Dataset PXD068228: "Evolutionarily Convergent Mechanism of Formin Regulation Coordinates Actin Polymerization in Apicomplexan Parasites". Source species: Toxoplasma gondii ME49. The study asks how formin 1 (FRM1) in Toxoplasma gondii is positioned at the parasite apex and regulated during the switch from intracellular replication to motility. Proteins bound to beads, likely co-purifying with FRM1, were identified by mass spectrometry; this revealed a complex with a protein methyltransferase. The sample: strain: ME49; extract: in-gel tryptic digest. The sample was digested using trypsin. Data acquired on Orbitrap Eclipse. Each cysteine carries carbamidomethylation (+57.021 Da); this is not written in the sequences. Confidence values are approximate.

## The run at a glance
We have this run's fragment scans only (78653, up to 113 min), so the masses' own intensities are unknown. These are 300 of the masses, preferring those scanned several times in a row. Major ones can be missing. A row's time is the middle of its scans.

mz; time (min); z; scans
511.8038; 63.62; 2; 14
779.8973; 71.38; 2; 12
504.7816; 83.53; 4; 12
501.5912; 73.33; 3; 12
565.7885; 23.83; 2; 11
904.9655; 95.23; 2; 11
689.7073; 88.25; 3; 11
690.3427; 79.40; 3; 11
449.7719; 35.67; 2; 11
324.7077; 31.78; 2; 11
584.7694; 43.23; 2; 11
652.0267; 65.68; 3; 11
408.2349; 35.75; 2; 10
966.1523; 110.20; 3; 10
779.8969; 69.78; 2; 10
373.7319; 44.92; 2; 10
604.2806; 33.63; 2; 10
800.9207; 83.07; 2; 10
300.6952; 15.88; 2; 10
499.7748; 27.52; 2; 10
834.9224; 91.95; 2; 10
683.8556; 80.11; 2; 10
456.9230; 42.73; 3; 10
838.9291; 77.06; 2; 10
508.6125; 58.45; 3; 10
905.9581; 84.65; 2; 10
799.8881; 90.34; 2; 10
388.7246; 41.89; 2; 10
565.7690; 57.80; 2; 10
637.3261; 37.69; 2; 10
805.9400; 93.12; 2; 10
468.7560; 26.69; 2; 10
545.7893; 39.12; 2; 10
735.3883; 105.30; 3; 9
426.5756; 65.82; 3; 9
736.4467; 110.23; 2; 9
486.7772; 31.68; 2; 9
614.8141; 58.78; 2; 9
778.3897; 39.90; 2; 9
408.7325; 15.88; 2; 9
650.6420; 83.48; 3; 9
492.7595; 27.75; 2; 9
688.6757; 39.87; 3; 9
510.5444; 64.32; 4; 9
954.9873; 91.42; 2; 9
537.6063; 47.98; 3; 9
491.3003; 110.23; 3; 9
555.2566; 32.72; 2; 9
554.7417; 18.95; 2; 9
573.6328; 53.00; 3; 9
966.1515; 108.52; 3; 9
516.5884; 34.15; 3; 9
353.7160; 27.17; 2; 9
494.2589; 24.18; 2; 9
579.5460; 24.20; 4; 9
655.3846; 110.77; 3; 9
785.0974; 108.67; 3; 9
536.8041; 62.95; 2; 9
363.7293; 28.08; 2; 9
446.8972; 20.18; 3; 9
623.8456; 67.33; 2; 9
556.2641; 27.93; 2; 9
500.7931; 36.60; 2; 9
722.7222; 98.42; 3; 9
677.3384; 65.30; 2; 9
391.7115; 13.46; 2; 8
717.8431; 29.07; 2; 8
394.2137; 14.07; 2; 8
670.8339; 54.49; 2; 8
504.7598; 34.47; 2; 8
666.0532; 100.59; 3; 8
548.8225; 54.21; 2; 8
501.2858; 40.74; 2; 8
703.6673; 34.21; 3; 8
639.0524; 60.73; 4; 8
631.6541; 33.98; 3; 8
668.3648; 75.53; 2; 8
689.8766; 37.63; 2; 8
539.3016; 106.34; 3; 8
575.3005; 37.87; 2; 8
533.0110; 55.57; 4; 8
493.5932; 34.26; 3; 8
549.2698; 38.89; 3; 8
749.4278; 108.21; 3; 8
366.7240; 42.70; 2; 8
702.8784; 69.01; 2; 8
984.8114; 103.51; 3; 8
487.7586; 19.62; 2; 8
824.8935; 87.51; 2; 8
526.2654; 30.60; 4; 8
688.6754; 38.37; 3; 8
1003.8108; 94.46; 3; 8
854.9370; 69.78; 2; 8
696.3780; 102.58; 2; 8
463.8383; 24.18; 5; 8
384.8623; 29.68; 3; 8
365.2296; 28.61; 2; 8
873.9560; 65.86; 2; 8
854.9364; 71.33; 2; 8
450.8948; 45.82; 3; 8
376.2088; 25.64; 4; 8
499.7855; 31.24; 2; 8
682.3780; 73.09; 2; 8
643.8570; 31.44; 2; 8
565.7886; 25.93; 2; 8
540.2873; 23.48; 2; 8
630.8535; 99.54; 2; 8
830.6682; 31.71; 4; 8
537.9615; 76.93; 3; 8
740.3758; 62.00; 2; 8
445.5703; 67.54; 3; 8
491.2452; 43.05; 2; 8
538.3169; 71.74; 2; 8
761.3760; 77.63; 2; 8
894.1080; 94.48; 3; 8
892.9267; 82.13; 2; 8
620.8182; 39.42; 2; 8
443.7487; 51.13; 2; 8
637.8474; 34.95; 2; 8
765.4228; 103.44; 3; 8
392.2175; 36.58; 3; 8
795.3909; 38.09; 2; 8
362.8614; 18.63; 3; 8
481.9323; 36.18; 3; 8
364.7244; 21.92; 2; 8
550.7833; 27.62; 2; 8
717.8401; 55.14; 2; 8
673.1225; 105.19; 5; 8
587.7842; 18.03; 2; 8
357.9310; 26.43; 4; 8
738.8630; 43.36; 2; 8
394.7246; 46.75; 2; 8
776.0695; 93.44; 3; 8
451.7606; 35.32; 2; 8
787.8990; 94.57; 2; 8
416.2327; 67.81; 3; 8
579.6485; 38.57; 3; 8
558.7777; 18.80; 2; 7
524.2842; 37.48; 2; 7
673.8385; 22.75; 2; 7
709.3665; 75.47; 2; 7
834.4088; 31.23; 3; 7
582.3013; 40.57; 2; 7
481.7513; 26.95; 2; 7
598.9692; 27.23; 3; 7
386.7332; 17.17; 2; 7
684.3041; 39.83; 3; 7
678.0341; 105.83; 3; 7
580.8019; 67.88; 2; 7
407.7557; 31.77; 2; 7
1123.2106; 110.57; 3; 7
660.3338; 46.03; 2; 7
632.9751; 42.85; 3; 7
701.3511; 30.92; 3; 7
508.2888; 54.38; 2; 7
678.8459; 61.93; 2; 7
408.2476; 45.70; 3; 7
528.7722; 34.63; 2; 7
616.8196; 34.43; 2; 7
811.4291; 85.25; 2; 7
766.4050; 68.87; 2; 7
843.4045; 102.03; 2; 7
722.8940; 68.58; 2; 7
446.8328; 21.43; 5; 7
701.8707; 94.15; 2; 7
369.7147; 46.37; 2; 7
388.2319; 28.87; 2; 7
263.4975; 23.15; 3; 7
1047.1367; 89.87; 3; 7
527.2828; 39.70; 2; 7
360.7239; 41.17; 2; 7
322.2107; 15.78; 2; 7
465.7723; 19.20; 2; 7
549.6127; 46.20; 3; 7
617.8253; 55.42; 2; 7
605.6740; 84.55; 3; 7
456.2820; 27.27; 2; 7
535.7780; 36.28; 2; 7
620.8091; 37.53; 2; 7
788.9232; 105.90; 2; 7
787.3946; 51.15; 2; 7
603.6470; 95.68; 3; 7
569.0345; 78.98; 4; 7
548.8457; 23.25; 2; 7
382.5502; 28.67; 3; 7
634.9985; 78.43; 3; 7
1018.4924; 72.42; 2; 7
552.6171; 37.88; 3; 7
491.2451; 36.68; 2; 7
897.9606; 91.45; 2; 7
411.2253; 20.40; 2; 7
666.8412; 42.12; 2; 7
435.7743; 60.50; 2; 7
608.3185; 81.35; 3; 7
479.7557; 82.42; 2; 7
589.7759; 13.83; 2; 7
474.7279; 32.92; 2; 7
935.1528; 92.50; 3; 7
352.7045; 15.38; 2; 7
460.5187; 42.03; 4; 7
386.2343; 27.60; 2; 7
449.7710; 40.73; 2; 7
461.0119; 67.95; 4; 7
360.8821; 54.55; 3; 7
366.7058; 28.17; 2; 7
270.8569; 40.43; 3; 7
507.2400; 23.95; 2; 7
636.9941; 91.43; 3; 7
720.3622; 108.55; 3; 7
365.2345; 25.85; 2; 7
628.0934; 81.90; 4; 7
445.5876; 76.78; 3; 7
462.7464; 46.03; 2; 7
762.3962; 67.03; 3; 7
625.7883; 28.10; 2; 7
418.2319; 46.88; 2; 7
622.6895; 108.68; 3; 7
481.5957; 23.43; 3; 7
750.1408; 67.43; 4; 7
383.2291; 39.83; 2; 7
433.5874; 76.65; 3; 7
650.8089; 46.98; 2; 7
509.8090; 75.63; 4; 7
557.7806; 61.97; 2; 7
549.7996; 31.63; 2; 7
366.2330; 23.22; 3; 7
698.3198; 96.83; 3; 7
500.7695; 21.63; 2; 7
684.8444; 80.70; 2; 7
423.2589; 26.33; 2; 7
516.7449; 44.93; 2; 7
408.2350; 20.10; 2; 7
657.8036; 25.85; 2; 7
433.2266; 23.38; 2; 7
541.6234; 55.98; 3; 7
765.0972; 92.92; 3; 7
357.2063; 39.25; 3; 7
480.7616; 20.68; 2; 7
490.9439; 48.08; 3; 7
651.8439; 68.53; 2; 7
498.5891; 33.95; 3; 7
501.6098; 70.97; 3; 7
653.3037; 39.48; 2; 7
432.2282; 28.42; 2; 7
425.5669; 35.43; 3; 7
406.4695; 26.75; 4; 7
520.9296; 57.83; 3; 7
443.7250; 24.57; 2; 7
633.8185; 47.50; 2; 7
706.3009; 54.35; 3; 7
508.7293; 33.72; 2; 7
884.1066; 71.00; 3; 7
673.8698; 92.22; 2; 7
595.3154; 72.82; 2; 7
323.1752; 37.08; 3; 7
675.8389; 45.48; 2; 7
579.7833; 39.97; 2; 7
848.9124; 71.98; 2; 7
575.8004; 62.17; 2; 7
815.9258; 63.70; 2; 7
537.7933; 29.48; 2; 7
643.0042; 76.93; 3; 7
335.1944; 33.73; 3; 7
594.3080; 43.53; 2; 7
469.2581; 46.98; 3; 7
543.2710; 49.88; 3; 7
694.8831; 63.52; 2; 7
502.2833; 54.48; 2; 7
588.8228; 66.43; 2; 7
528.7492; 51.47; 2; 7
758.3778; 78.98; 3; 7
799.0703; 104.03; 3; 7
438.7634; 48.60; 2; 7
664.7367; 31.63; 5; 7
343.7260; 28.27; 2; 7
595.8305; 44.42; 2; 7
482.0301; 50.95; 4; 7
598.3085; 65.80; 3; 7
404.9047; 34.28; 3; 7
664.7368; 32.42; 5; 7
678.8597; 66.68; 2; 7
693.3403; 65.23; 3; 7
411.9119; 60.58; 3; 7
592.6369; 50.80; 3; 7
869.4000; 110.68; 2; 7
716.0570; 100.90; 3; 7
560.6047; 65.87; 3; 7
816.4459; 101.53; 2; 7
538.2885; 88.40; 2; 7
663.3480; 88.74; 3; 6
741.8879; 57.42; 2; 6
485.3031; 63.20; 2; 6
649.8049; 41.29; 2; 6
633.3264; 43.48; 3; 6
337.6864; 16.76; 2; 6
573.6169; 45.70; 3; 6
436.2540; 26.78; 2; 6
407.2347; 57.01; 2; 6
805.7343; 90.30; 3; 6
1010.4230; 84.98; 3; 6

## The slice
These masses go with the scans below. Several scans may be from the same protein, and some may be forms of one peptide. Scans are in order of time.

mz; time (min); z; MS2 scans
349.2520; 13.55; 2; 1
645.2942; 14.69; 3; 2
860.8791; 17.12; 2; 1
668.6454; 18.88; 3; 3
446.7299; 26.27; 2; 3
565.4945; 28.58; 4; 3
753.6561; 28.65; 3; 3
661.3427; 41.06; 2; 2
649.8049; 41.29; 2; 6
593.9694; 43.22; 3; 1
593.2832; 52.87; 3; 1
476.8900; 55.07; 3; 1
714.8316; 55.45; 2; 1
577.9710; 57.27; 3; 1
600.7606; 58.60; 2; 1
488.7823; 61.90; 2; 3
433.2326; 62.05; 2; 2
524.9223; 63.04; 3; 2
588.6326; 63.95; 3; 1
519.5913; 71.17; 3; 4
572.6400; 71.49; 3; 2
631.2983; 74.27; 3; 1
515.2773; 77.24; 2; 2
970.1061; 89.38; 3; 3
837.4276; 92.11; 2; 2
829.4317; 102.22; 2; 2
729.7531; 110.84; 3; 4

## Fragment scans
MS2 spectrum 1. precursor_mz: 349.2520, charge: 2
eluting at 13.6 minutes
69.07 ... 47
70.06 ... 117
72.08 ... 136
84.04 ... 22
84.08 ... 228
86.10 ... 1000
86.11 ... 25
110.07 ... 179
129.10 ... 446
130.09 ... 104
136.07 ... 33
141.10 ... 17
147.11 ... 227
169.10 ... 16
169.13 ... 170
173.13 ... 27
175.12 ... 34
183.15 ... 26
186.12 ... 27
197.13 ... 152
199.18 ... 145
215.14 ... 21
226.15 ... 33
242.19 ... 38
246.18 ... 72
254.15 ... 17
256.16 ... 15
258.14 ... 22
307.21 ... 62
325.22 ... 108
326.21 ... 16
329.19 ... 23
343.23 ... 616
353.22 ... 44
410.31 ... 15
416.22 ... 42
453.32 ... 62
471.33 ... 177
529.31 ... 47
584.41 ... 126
Sequence: none found

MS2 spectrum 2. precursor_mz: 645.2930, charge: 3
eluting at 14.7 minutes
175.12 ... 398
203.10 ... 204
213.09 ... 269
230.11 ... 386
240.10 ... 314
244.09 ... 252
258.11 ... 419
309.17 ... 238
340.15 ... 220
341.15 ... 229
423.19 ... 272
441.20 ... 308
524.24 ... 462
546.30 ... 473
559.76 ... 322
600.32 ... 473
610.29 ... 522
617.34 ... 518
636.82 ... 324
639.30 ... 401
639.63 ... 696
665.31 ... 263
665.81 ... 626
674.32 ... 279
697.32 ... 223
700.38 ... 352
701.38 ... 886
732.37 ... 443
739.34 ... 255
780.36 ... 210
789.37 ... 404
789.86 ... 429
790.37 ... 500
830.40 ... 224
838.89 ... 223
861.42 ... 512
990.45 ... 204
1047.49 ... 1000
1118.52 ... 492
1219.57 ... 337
Sequence: QEVTEQTAGEEDAGEKGR 90%
Explained peaks:
y1	175.12
a2	230.11
b2-H2O	240.10
int DAG	244.09
b2	258.11
y6++	309.17
b3-NH3	340.15
b4-NH3	441.20
y10++	524.24
y5	546.30
y11++	559.76
y6-NH3	600.32
y12++	610.29
y6	617.34
parent-H2O+++	639.30
parent-NH3+++	639.63
y13-H2O++	665.31
y13-NH3++	665.81
y13++	674.32
b6-H2O	697.32
y7	732.37
y15-H2O++	780.36
y15++	789.37
y15++ iso1	789.86
y15++ iso2	790.37
y16-NH3++	830.40
y16++	838.89
y8	861.42
y9	990.45
y10	1047.49
y11	1118.52
y12	1219.57

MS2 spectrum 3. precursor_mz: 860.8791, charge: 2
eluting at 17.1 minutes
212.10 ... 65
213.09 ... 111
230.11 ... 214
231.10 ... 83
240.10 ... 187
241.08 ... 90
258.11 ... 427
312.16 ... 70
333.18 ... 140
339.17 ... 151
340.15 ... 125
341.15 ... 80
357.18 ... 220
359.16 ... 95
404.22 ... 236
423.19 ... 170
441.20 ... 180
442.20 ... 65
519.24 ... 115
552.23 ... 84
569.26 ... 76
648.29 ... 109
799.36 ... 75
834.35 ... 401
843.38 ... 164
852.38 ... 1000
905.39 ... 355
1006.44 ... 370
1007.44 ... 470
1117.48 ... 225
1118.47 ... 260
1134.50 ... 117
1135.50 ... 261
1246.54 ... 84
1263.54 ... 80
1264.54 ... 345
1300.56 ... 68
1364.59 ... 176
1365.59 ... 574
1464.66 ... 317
Compared with scan 2, the neutral mass is about 213.11 Da lighter. The peaks in common include that scan's b2. Moved by the same mass: that scan's y10 to 834.35 (y8 here), y11 to 905.39 (y9 here).
Sequence: QEVTEQTAGEEDAGEK 99%
Explained peaks:
int TE-H2O	213.09
a2	230.11
int TE	231.10
b2-H2O	240.10
b2-NH3	241.08
b2	258.11
y3	333.18
b3-H2O	339.17
b3-NH3	340.15
int TEQ-H2O	341.15
b3	357.18
int TEQ	359.16
y4	404.22
b4-NH3	441.20
y5	519.24
b5-H2O	569.26
y6	648.29
b7-NH3	799.36
y8	834.35
y9	905.39
y10	1006.44
y11-NH3	1117.48
y11	1134.50
y12	1263.54
y13	1364.59

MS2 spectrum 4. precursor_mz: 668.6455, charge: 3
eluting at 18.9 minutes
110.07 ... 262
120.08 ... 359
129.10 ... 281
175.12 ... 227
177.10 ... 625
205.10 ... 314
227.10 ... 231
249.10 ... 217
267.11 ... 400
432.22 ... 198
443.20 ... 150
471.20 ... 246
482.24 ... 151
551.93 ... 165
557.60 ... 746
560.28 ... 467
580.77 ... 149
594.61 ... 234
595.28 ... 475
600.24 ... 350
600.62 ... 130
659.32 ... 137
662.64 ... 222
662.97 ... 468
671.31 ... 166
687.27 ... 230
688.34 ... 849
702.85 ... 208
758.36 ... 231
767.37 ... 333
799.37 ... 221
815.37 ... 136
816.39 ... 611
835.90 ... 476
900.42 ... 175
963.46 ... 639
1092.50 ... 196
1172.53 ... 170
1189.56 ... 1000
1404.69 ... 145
Sequence: GFEHESKPEFQQQQER 99%
Explained peaks:
imm H	110.07
imm F	120.08
y1	175.12
a2	177.10
b2	205.10
int PE	227.10
int EH-H2O	249.10
int EH	267.11
y3	432.22
a4	443.20
b4	471.20
y7++	482.24
y13+++	557.60
y4	560.28
y9++	595.28
b5	600.24
y14+++	600.62
parent-H2O+++	662.64
parent-NH3+++	662.97
y5-NH3	671.31
b6	687.27
y5	688.34
y11++	702.85
y12-H2O++	758.36
y12++	767.37
y6-NH3	799.37
b7	815.37
y6	816.39
y13++	835.90
y14++	900.42
y7	963.46
y8	1092.50
y9-NH3	1172.53
y9	1189.56
y11	1404.69

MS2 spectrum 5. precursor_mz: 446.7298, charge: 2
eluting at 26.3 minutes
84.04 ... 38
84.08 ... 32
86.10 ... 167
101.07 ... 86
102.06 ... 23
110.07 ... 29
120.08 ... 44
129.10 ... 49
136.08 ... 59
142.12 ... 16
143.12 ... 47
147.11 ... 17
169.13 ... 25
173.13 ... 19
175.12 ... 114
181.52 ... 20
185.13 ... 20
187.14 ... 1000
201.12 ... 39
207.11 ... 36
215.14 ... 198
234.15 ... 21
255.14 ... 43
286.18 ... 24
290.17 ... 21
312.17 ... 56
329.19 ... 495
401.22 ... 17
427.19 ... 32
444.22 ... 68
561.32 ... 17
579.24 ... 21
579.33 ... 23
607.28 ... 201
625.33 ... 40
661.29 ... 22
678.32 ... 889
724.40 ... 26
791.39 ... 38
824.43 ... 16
Sequence: TLAYDGPR 99%
Explained peaks:
imm L/I	86.10
imm Y	136.08
y1	175.12
int LA	185.13
a2	187.14
b2	215.14
y2-NH3	255.14
b3	286.18
y3-NH3	312.17
y3	329.19
y4-NH3	427.19
y4	444.22
y5	607.28
y6-NH3	661.29
y6	678.32

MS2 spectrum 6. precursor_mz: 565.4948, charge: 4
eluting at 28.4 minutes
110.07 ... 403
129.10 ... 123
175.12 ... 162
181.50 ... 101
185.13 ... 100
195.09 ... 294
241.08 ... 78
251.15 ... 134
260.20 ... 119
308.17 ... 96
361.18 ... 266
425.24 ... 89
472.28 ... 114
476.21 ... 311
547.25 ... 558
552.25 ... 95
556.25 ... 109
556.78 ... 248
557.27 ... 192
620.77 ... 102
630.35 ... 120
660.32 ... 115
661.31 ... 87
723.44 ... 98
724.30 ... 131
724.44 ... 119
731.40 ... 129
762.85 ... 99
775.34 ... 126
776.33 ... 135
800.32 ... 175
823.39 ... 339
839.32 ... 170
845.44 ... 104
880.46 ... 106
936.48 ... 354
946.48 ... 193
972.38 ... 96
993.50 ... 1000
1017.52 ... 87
Sequence: HLKTEDEEEEEDDLADGER 90%
Explained peaks:
imm H	110.07
y1	175.12
b2	251.15
y3	361.18
int LKTE	472.28
y4	476.21
y5	547.25
b9++	556.25
b10++	620.77
b13++	800.32

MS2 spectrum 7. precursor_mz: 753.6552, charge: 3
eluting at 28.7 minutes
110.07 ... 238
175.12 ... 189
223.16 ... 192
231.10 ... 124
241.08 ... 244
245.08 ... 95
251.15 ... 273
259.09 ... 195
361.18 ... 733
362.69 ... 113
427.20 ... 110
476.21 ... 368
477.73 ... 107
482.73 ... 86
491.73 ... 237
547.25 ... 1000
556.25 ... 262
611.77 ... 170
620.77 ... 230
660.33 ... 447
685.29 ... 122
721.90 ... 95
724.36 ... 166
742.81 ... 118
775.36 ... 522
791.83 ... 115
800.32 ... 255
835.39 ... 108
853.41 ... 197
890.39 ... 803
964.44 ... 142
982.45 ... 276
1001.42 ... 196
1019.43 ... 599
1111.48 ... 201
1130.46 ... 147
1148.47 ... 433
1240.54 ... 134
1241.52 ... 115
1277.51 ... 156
The same neutral mass as scan 6, in a different charge state and at about the same time. Shared peaks include scan 6's b2, b9++, b10++, b13++, y1, y3, y4 and y5.
Sequence: HLKTEDEEEEEDDLADGER 99%
Explained peaks:
imm H	110.07
y1	175.12
a2	223.16
int TE	231.10
int EE-H2O	241.08
int ED	245.08
b2	251.15
int EE	259.09
y3	361.18
b6++	362.69
b7++	427.20
y4	476.21
b8-H2O++	482.73
b8++	491.73
y5	547.25
b9++	556.25
b10-H2O++	611.77
b10++	620.77
y6	660.33
b11++	685.29
b6	724.36
b12++	742.81
y7	775.36
b13++	800.32
b7-H2O	835.39
b7	853.41
y8	890.39
b8-H2O	964.44
b8	982.45
y9-H2O	1001.42
y9	1019.43
b9	1111.48
y10-H2O	1130.46
y10	1148.47
b10	1240.54
y11	1277.51

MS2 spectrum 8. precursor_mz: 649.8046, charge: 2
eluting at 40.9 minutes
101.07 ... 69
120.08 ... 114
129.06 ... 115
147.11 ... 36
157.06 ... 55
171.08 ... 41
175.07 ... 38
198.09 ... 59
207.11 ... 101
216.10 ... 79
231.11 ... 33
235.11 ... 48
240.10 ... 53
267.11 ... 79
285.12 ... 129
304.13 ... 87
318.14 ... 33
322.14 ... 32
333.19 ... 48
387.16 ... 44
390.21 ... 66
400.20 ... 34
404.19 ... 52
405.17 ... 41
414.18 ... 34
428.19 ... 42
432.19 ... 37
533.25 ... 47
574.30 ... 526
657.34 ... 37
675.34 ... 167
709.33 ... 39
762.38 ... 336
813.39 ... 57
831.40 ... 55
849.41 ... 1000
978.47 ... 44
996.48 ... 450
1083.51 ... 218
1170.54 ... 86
Sequence: GASSFSSTPSGWK 99%
Explained peaks:
a2	101.07
imm F	120.08
b2	129.06
y1	147.11
int SS-H2O	157.06
int SS	175.07
b3-H2O	198.09
int SF-CO	207.11
b3	216.10
int SF	235.11
b4-H2O	285.12
int SSF-H2O	304.13
int SSF	322.14
y2	333.19
y3	390.21
int PSGW	428.19
b5-H2O	432.19
y10-H2O++	533.25
y5	574.30
y6-H2O	657.34
y6	675.34
y7	762.38
y8-H2O	831.40
y8	849.41
y9-H2O	978.47
y9	996.48
y10	1083.51
y11	1170.54

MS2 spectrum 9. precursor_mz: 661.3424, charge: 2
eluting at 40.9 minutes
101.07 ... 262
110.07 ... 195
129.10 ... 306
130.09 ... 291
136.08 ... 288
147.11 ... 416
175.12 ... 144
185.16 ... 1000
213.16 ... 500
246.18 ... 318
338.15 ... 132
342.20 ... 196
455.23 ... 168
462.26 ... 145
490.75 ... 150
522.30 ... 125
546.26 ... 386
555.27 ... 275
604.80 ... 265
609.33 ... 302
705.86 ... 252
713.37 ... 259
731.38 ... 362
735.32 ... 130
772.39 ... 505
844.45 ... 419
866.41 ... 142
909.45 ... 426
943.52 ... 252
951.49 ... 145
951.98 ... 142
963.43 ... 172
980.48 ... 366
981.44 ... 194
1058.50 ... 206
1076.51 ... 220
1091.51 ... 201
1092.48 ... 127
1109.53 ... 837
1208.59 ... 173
Sequence: IVEAHYFSEVK 99%
Explained peaks:
imm H	110.07
y1-H2O	129.10
y1-NH3	130.09
imm Y	136.08
y1	147.11
a2	185.16
b2	213.16
y2	246.18
int EAH	338.15
b3	342.20
y7++	455.23
y4	462.26
y8++	490.75
y9-H2O++	546.26
y9++	555.27
y10++	604.80
y5	609.33
b6	713.37
y6	772.39
y7	909.45
y8	980.48
b9-H2O	1058.50
b9	1076.51
y9-H2O	1091.51
y9	1109.53
y10	1208.59

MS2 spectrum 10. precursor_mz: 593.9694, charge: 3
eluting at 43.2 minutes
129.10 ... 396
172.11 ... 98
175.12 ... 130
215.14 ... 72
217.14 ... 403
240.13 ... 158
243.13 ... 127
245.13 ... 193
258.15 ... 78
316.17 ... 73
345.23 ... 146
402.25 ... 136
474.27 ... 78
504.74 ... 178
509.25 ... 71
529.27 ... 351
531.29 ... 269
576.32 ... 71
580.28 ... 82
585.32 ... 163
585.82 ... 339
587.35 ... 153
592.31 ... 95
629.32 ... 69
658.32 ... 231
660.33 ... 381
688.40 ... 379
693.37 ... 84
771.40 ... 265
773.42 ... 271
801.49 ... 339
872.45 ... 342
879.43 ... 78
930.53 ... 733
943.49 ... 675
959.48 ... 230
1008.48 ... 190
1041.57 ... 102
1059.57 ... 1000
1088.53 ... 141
Sequence: KNDGTISTEELAQVM[+15.9949]K 60%
Explained peaks:
y1-H2O	129.10
y5	592.31
b6	629.32
Probably mixed in: KENHALEGELEELNR (3+, m/z 594.30): y1 175.12, b2 258.15, y3 402.25, b4 509.25, y4 531.29, b5 580.28, y5 660.33, b6 693.37, y6 773.42, b8 879.43, y8 959.48, b9 1008.48

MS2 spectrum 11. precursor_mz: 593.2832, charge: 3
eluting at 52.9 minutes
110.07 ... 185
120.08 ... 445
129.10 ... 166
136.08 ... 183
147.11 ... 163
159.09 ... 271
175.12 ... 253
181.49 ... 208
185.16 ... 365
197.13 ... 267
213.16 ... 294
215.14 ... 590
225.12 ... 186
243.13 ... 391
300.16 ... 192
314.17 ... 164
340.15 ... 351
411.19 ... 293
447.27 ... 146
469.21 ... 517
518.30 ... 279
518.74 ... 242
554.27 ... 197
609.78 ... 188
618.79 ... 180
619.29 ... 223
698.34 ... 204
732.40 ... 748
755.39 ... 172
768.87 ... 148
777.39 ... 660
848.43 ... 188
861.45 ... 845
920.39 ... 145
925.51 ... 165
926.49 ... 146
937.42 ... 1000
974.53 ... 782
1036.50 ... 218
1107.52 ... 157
Sequence: ELDALEAVCGSDASGKR 99%
Explained peaks:
y1	175.12
a2	215.14
b2-H2O	225.12
b2	243.13
int LDA	300.16
int ALE	314.17
b3-H2O	340.15
b4-H2O	411.19
y4	447.27
y9++	469.21
y5	518.30
y10++	518.74
y11++	554.27
y12-H2O++	609.78
y12++	618.79
y12++ iso1	619.29
y8	777.39
y9-NH3	920.39
y9	937.42
y10	1036.50
y11	1107.52

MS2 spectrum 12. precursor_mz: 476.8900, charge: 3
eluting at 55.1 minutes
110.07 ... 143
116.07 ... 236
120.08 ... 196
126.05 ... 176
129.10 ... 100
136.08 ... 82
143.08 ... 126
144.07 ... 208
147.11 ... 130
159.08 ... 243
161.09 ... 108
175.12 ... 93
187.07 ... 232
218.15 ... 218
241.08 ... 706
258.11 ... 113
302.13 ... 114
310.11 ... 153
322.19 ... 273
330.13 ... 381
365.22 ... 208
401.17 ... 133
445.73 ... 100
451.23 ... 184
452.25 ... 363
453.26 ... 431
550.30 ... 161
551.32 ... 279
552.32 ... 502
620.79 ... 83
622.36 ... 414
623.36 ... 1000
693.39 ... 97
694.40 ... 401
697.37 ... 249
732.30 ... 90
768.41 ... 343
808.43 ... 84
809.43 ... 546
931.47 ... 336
Sequence: STDGHYAFVEFR 99%
Explained peaks:
imm H	110.07
imm F	120.08
imm Y	136.08
a2	161.09
y1	175.12
int DGH	310.11
y2	322.19
y3	451.23
y4	550.30
y10++	620.79
y5	697.37
b7	732.30
y6	768.41
y7	931.47

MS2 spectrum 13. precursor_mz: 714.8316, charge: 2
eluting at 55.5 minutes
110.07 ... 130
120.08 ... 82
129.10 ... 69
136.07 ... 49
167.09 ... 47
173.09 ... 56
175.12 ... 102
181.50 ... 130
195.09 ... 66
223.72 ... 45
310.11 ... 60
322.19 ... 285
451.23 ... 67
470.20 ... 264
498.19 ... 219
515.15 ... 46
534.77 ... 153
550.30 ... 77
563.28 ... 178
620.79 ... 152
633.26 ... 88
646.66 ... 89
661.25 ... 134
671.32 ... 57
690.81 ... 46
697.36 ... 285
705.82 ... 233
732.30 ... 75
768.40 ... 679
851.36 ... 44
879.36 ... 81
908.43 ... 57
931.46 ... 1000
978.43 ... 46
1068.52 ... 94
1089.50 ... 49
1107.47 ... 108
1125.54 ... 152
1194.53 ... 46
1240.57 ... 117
Same neutral mass as scan 12, at another charge and at about the same time. Shared peaks include scan 12's y1, y2, y3, y4, y5, y6, y7 and y10++.
Sequence: STDGHYAFVEFR 99%
Explained peaks:
imm H	110.07
imm F	120.08
imm Y	136.07
int GH-CO	167.09
y1	175.12
int GH	195.09
int DGH	310.11
y2	322.19
y3	451.23
a5	470.20
b5	498.19
y8++	534.77
y4	550.30
y9++	563.28
y10++	620.79
a6	633.26
b6	661.25
y11++	671.32
y5	697.36
parent-H2O++	705.82
b7	732.30
y6	768.40
a8	851.36
b8	879.36
y7	931.46
b9	978.43
y8	1068.52
b10	1107.47
y9	1125.54
y10	1240.57

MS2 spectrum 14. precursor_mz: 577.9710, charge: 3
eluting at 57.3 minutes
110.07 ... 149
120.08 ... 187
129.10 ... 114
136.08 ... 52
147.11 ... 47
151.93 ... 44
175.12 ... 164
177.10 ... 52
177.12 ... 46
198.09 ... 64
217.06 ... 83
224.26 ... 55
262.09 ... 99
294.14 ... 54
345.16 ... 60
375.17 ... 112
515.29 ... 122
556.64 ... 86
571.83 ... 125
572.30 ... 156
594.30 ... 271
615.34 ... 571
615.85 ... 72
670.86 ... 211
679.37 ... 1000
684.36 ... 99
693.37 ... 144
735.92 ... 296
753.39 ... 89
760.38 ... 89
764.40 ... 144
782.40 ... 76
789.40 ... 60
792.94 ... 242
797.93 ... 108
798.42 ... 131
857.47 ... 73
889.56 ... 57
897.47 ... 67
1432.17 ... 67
Sequence: M[+15.9949]NIQSLLRPQVCTR 99%
Explained peaks:
y1	175.12
b2-CH4SO	198.09
b2	262.09
b3	375.17
y8++	515.29
parent-CH4SO+++	556.64
y9++	571.83
parent-NH3+++	572.30
y10++	615.34
y11-NH3++	670.86
y11++	679.37
y12++	735.92
y6	760.38
y13++	792.94
b7-H2O	798.42

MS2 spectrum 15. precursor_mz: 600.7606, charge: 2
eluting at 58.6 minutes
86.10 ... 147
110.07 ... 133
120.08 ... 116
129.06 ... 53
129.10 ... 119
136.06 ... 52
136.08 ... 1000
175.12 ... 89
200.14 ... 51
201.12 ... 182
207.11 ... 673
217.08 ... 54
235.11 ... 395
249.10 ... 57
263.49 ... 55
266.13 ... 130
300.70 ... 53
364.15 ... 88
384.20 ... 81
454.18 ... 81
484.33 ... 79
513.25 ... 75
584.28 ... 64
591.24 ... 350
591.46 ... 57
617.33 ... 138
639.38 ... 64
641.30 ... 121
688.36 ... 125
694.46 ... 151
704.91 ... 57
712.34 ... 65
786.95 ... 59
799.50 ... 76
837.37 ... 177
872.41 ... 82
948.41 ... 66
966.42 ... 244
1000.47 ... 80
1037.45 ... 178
Sequence: YAEFVHQCF 99%
Explained peaks:
imm H	110.07
imm F	120.08
imm Y	136.08
a2	207.11
b2	235.11
int HQ	266.13
b3	364.15
int FVH	384.20
y3	454.18
int EFVH	513.25
y4	591.24
y6	837.37
y7-H2O	948.41
y7	966.42
y8	1037.45

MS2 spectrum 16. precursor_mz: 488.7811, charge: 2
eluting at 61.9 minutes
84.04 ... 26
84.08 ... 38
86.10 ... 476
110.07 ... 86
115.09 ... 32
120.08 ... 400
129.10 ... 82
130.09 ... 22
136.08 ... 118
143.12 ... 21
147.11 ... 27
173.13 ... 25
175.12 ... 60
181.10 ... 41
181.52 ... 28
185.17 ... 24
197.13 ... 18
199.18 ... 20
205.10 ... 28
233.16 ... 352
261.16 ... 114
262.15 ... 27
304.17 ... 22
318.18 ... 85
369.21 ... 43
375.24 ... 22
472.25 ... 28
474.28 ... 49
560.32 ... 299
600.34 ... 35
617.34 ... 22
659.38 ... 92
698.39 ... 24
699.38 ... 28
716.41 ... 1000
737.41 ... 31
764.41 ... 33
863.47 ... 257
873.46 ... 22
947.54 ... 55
Sequence: LFGVANLSR 99%
Explained peaks:
imm L/I	86.10
imm F	120.08
y1	175.12
int FG	205.10
a2	233.16
b2	261.16
y2	262.15
int FGV	304.17
b3	318.18
y3	375.24
y4-NH3	472.25
y5	560.32
y6	659.38
b7-NH3	698.39
y7-NH3	699.38
y7	716.41
y8	863.47

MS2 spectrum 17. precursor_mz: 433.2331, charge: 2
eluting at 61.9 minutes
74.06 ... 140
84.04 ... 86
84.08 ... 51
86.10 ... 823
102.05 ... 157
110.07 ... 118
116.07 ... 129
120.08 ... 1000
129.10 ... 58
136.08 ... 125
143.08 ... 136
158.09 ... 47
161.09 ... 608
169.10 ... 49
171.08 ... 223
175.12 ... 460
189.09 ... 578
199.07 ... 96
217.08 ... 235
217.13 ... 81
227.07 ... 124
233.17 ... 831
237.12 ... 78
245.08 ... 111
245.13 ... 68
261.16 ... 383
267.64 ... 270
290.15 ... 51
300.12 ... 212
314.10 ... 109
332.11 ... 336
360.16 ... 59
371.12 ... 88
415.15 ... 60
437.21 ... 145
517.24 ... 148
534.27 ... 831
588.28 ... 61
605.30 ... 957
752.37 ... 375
Sequence: LFAPFDR 99%
Explained peaks:
imm L/I	86.10
imm F	120.08
y1-NH3	158.09
int AP	169.10
y1	175.12
int PF-CO	217.13
a2	233.17
int PF	245.13
b2	261.16
y4++	267.64
y2	290.15
int PFD	360.16
y3	437.21
y4-NH3	517.24
y4	534.27
y5-NH3	588.28
y5	605.30
y6	752.37

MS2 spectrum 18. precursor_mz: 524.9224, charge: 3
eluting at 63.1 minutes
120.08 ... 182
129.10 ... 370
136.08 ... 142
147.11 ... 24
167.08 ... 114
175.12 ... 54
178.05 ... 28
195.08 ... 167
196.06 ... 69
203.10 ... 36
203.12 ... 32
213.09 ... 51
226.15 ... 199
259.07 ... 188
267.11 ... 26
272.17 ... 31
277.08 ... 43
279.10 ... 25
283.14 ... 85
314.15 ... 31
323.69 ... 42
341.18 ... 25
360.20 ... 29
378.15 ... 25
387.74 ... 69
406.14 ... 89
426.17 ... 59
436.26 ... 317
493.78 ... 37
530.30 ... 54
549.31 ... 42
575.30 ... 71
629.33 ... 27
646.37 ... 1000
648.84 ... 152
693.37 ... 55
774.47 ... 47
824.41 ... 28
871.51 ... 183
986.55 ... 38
Sequence: EM[+15.9949]FYDPKPNFLR 99%
Explained peaks:
imm F	120.08
imm Y	136.08
y1	175.12
b2-CH4SO	213.09
int PK	226.15
b2-H2O	259.07
b2	277.08
int YD	279.10
y5++	323.69
int DPK	341.18
y6++	387.74
b3-H2O	406.14
int FYD	426.17
y7++	436.26
y8++	493.78
y4	549.31
y9++	575.30
y5-NH3	629.33
y5	646.37
y10++	648.84
y6	774.47
y7	871.51
y8	986.55

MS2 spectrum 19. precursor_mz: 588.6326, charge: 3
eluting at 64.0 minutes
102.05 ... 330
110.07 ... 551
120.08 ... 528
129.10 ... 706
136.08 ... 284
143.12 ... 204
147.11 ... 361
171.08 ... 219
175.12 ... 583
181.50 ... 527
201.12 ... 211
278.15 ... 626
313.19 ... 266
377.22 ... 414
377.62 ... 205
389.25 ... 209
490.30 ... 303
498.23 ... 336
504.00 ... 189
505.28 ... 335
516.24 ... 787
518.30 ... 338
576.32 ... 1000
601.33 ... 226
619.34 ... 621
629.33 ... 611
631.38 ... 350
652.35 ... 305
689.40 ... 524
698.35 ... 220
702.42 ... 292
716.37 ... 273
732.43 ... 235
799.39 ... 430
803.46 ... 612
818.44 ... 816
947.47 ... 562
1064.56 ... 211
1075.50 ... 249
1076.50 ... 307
Sequence: KNDGTISTEELAQVMK 99%
Explained peaks:
imm E	102.05
y1-H2O	129.10
y1	147.11
b3-NH3++	171.08
int IS	201.12
y2	278.15
int LAQ	313.19
y3	377.22
b5-H2O	498.23
y4	505.28
b5	516.24
y5	576.32
b6	629.33
y6	689.40
b7-H2O	698.35
b7	716.37
b8-H2O	799.39
y7	818.44
y8	947.47
b10	1075.50
b10 iso1	1076.50

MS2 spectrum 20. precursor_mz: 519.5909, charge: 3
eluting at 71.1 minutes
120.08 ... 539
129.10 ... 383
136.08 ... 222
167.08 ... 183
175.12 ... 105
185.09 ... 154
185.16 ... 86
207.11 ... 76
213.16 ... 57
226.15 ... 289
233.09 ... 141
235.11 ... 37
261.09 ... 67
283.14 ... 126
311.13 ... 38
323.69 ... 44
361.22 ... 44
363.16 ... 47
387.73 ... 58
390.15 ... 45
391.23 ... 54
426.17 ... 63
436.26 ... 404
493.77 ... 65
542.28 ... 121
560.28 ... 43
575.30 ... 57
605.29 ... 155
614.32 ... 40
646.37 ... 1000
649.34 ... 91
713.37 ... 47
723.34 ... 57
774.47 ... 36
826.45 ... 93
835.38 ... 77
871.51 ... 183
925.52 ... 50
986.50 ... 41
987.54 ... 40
Relative to scan 18, this peptide measures about 15.99 Da lighter. Recurring here: scan 18's y5, y5++, y6, y6++, y7, y7++, y8++ and y9++. Shifted by that mass: that scan's b2 to 261.09.
Sequence: EMFYDPKPNFLR 99%
Explained peaks:
imm F	120.08
imm Y	136.08
y1	175.12
int PK	226.15
a2	233.09
b2	261.09
y5++	323.69
y6++	387.73
b3-H2O	390.15
int FYD	426.17
y7++	436.26
y8++	493.77
y9++	575.30
y5	646.37
y6	774.47
y7	871.51

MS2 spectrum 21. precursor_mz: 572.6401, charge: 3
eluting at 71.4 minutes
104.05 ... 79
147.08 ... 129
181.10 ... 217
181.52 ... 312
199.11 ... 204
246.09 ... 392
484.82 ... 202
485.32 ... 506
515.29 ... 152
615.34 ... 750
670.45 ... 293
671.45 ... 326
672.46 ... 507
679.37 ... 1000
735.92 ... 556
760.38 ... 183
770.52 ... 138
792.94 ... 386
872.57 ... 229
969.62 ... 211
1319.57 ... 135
Relative to scan 14, the neutral mass is about 15.99 Da lighter. Recurring here: that scan's y6, y8++, y10++, y11++, y12++ and y13++. Shifted by that mass: that scan's b2 to 246.09.
Sequence: MNIQSLLRPQVCTR 90%
Explained peaks:
imm M	104.05
b2	246.09
y8++	515.29
y10++	615.34
y11++	679.37
y12++	735.92
y6	760.38
y13++	792.94

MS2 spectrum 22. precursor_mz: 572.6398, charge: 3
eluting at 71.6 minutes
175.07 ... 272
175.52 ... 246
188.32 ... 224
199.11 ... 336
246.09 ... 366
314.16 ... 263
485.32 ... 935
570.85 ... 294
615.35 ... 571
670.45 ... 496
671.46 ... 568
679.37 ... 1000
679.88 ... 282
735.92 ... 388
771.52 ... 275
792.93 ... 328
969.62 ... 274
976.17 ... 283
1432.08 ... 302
Same precursor as scan 21 and at about the same time. Shared peaks include scan 21's b2, y10++, y11++, y12++ and y13++.
Sequence: MNIQSLLRPQVCTR 90%
Explained peaks:
b2	246.09
y10++	615.35
y11++	679.37
y12++	735.92
y13++	792.93

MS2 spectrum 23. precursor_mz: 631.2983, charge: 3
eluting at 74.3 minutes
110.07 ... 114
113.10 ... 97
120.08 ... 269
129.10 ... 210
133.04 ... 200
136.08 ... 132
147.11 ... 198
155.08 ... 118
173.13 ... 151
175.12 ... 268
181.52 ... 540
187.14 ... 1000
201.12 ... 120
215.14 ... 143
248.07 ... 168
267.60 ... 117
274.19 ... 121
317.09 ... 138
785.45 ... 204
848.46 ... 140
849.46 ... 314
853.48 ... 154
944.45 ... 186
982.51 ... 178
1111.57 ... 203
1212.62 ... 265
Sequence: TLCSSMTEEDIDHLIK 90%
Explained peaks:
imm H	110.07
y1-H2O	129.10
imm C(cam)	133.04
y1	147.11
y3++	187.14
b2	215.14
y7	853.48
y8	982.51
y9	1111.57
y10	1212.62

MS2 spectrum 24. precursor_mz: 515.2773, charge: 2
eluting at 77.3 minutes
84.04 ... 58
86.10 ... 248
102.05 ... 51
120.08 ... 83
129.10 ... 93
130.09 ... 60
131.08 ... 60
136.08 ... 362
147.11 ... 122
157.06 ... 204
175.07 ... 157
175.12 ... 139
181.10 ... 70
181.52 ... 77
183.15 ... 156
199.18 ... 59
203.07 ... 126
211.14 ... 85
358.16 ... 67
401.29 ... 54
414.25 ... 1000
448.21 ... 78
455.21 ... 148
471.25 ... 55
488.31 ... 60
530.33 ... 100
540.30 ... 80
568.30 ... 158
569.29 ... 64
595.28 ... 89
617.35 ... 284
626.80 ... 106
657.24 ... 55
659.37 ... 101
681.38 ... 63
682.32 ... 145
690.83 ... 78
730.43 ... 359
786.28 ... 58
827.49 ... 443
Sequence: SDPLEDLIK 99%
Explained peaks:
imm E-H2O	84.04
imm L/I	86.10
imm E	102.05
y1-H2O	129.10
y1-NH3	130.09
y1	147.11
a2	175.07
int PL-CO	183.15
b2	203.07
int PL	211.14
int LED	358.16
y7++	414.25
int DPLE	455.21
int LEDL	471.25
y4	488.31
int PLEDL	568.30
y5	617.35
int PLEDLI	681.38
y6	730.43
y7	827.49

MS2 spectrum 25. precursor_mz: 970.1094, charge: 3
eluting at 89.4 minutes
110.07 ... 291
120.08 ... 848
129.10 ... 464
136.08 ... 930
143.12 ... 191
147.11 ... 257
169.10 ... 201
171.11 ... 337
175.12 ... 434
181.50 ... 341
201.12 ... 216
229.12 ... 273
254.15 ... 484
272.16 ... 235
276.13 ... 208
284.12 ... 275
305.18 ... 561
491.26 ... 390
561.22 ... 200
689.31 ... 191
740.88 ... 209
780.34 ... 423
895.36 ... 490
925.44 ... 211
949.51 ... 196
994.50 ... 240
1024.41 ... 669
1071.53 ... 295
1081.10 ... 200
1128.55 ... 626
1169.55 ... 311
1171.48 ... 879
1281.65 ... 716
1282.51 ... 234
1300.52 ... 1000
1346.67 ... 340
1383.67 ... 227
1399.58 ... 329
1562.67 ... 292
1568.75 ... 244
Sequence: SSEEQKPATIGFAYVEFEDCEWSAK 99%
Explained peaks:
imm F	120.08
y1-H2O	129.10
imm Y	136.08
int IG-CO	143.12
y1	147.11
int PA	169.10
int IG	171.11
y2-NH3	201.12
int VE	229.12
int TIG-H2O	254.15
int TIG	272.16
int GFA	276.13
y3	305.18
y4	491.26
b5	561.22
b6	689.31
y6	780.34
y7	895.36
y8	1024.41
b10	1071.53
b11	1128.55
y9	1171.48
y10-H2O	1282.51
y10	1300.52
b13	1346.67
y11	1399.58
y12	1562.67

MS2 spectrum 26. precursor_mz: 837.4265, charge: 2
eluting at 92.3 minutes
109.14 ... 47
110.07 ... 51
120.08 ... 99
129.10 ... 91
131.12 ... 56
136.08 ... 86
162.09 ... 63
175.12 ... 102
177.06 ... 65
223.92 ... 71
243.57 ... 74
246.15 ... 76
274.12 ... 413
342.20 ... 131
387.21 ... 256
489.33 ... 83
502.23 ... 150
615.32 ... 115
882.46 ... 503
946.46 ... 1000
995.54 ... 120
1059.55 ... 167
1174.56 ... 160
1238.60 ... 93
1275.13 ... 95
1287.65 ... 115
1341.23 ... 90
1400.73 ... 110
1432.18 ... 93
Sequence: LCILDLPPLM[+15.9949]SEEK 90%
Explained peaks:
y1-H2O	129.10
b2	274.12
int ILD	342.20
b3	387.21
b5	615.32
y8-CH4SO	882.46
y8	946.46
y9-CH4SO	995.54
y9	1059.55
y10	1174.56
y11	1287.65
y12	1400.73

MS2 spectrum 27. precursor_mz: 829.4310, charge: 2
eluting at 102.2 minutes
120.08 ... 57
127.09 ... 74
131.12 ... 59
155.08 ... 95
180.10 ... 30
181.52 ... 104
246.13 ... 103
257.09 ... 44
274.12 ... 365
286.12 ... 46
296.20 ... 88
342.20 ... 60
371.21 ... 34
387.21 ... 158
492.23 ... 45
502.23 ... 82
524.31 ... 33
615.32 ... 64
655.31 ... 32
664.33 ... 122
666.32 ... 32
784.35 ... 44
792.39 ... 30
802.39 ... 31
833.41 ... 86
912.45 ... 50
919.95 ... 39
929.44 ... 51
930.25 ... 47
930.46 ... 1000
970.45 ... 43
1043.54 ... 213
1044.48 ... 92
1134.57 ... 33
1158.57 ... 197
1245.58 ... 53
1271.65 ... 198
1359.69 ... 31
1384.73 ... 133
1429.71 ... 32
Against scan 26, this peptide measures about 15.99 Da lighter. Shared peaks include scan 26's b2, b3 and b5. Shifted by that mass: scan 26's y8 to 930.46, y9 to 1043.54, y10 to 1158.57, y11 to 1271.65, y12 to 1384.73.
Sequence: LCILDLPPLMSEEK 99%
Explained peaks:
a2	246.13
b2	274.12
int ILD	342.20
b3	387.21
y4	492.23
int CILD	502.23
b5	615.32
int PPLMSE	655.31
y7	833.41
y8-H2O	912.45
y8	930.46
y9	1043.54
y10	1158.57
y11	1271.65
y12	1384.73

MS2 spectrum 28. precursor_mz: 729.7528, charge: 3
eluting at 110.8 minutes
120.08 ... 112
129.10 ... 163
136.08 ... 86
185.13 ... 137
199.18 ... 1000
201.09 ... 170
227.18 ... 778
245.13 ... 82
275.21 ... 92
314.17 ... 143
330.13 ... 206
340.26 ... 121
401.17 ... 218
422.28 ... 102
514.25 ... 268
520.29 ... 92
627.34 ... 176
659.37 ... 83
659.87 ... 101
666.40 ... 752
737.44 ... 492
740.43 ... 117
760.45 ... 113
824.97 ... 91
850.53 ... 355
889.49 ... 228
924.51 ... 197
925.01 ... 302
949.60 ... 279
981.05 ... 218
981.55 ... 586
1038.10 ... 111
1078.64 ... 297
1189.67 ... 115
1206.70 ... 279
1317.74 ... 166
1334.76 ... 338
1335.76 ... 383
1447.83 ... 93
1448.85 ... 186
Sequence: ILLAEEAIQQEVIAPFFKK 99%
Explained peaks:
imm F	120.08
y1-H2O	129.10
int LA	185.13
a2	199.18
int AE	201.09
b2	227.18
int PF	245.13
y2	275.21
int LAE	314.17
int AEE	330.13
b3	340.26
int AEEA	401.17
y3	422.28
int PFFK	520.29
y11-NH3++	659.37
y11-NH3++ iso1	659.87
y5	666.40
y6	737.44
b7	740.43
y7	850.53
y16++	924.51
y16++ iso1	925.01
y8	949.60
y17++	981.05
y9	1078.64
y10-NH3	1189.67
y10	1206.70
y11-NH3	1317.74
y11	1334.76
y11 iso1	1335.76
y12	1447.83

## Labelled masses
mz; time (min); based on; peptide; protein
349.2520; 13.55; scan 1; unknown; -
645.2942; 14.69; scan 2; QEVTEQTAGEEDAGEKGR; Splicing factor U2AF protein (A0A125YHH5)
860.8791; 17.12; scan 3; QEVTEQTAGEEDAGEK; Splicing factor U2AF protein (A0A125YHH5)
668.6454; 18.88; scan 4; GFEHESKPEFQQQQER; Splicing factor U2AF protein (A0A125YHH5)
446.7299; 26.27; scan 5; TLAYDGPR; Splicing factor U2AF protein (A0A125YHH5)
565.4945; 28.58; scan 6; HLKTEDEEEEEDDLADGER; Splicing factor U2AF protein (A0A125YHH5)
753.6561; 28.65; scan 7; HLKTEDEEEEEDDLADGER; Splicing factor U2AF protein (A0A125YHH5)
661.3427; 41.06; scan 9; IVEAHYFSEVK; Splicing factor U2AF protein (A0A125YHH5)
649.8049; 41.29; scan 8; GASSFSSTPSGWK; Splicing factor U2AF protein (A0A125YHH5)
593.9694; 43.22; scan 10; KNDGTISTEELAQVM[+15.9949]K (uncertain); Calmodulin (A0A125YT26), if the peptide is right
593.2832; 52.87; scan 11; ELDALEAVCGSDASGKR; Integral membrane protein, putative (A0A125YMH5)
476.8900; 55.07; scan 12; STDGHYAFVEFR; Splicing factor U2AF protein (A0A125YHH5)
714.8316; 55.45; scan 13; STDGHYAFVEFR; Splicing factor U2AF protein (A0A125YHH5)
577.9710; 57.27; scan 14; M[+15.9949]NIQSLLRPQVCTR; Splicing factor U2AF protein (A0A125YHH5)
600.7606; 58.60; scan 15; YAEFVHQCF; Calmodulin (A0A125YT26)
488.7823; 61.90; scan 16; LFGVANLSR; Integral membrane protein, putative (A0A125YMH5)
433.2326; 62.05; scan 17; LFAPFDR; Calmodulin (A0A125YT26)
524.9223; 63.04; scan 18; EM[+15.9949]FYDPKPNFLR; Splicing factor U2AF protein (A0A125YHH5)
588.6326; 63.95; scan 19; KNDGTISTEELAQVMK; Calmodulin (A0A125YT26)
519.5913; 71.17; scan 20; EMFYDPKPNFLR; Splicing factor U2AF protein (A0A125YHH5)
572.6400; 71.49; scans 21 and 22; MNIQSLLRPQVCTR; Splicing factor U2AF protein (A0A125YHH5)
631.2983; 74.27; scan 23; TLCSSMTEEDIDHLIK; Calmodulin (A0A125YT26)
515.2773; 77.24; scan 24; SDPLEDLIK; Calmodulin (A0A125YT26)
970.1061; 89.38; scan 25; SSEEQKPATIGFAYVEFEDCEWSAK; Splicing factor U2AF protein (A0A125YHH5)
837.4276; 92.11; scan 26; LCILDLPPLM[+15.9949]SEEK; Splicing factor U2AF protein (A0A125YHH5)
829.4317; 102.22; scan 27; LCILDLPPLMSEEK; Splicing factor U2AF protein (A0A125YHH5)
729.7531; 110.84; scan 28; ILLAEEAIQQEVIAPFFKK; Splicing factor U2AF protein (A0A125YHH5)

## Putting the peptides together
- Scans 2, 3, 4, 5, 6, 7, 8, 9, 12, 13, 14, 18, 20, 21, 22, 25, 26, 27 and 28: 13 peptides of Splicing factor U2AF protein (TGME49_308920, A0A125YHH5). These scans cover residues 97-109, 222-233, 371-384, 436-454, 459-491, 539-554, 567-584, 592-616, 630-640, 644-655 and 664-671 of its 770 residues.
- Scans 11 and 16: 2 peptides of Integral membrane protein, putative (TGME49_310870, A0A125YMH5). These scans cover residues 59-75 and 185-193 of its 201 residues.
- Scans 15, 17, 19, 23 and 24: 5 peptides of Calmodulin (TGME49_305050, A0A125YT26). These scans cover residues 66-113 and 125-133 of its 133 residues. Scan 10 may belong here too.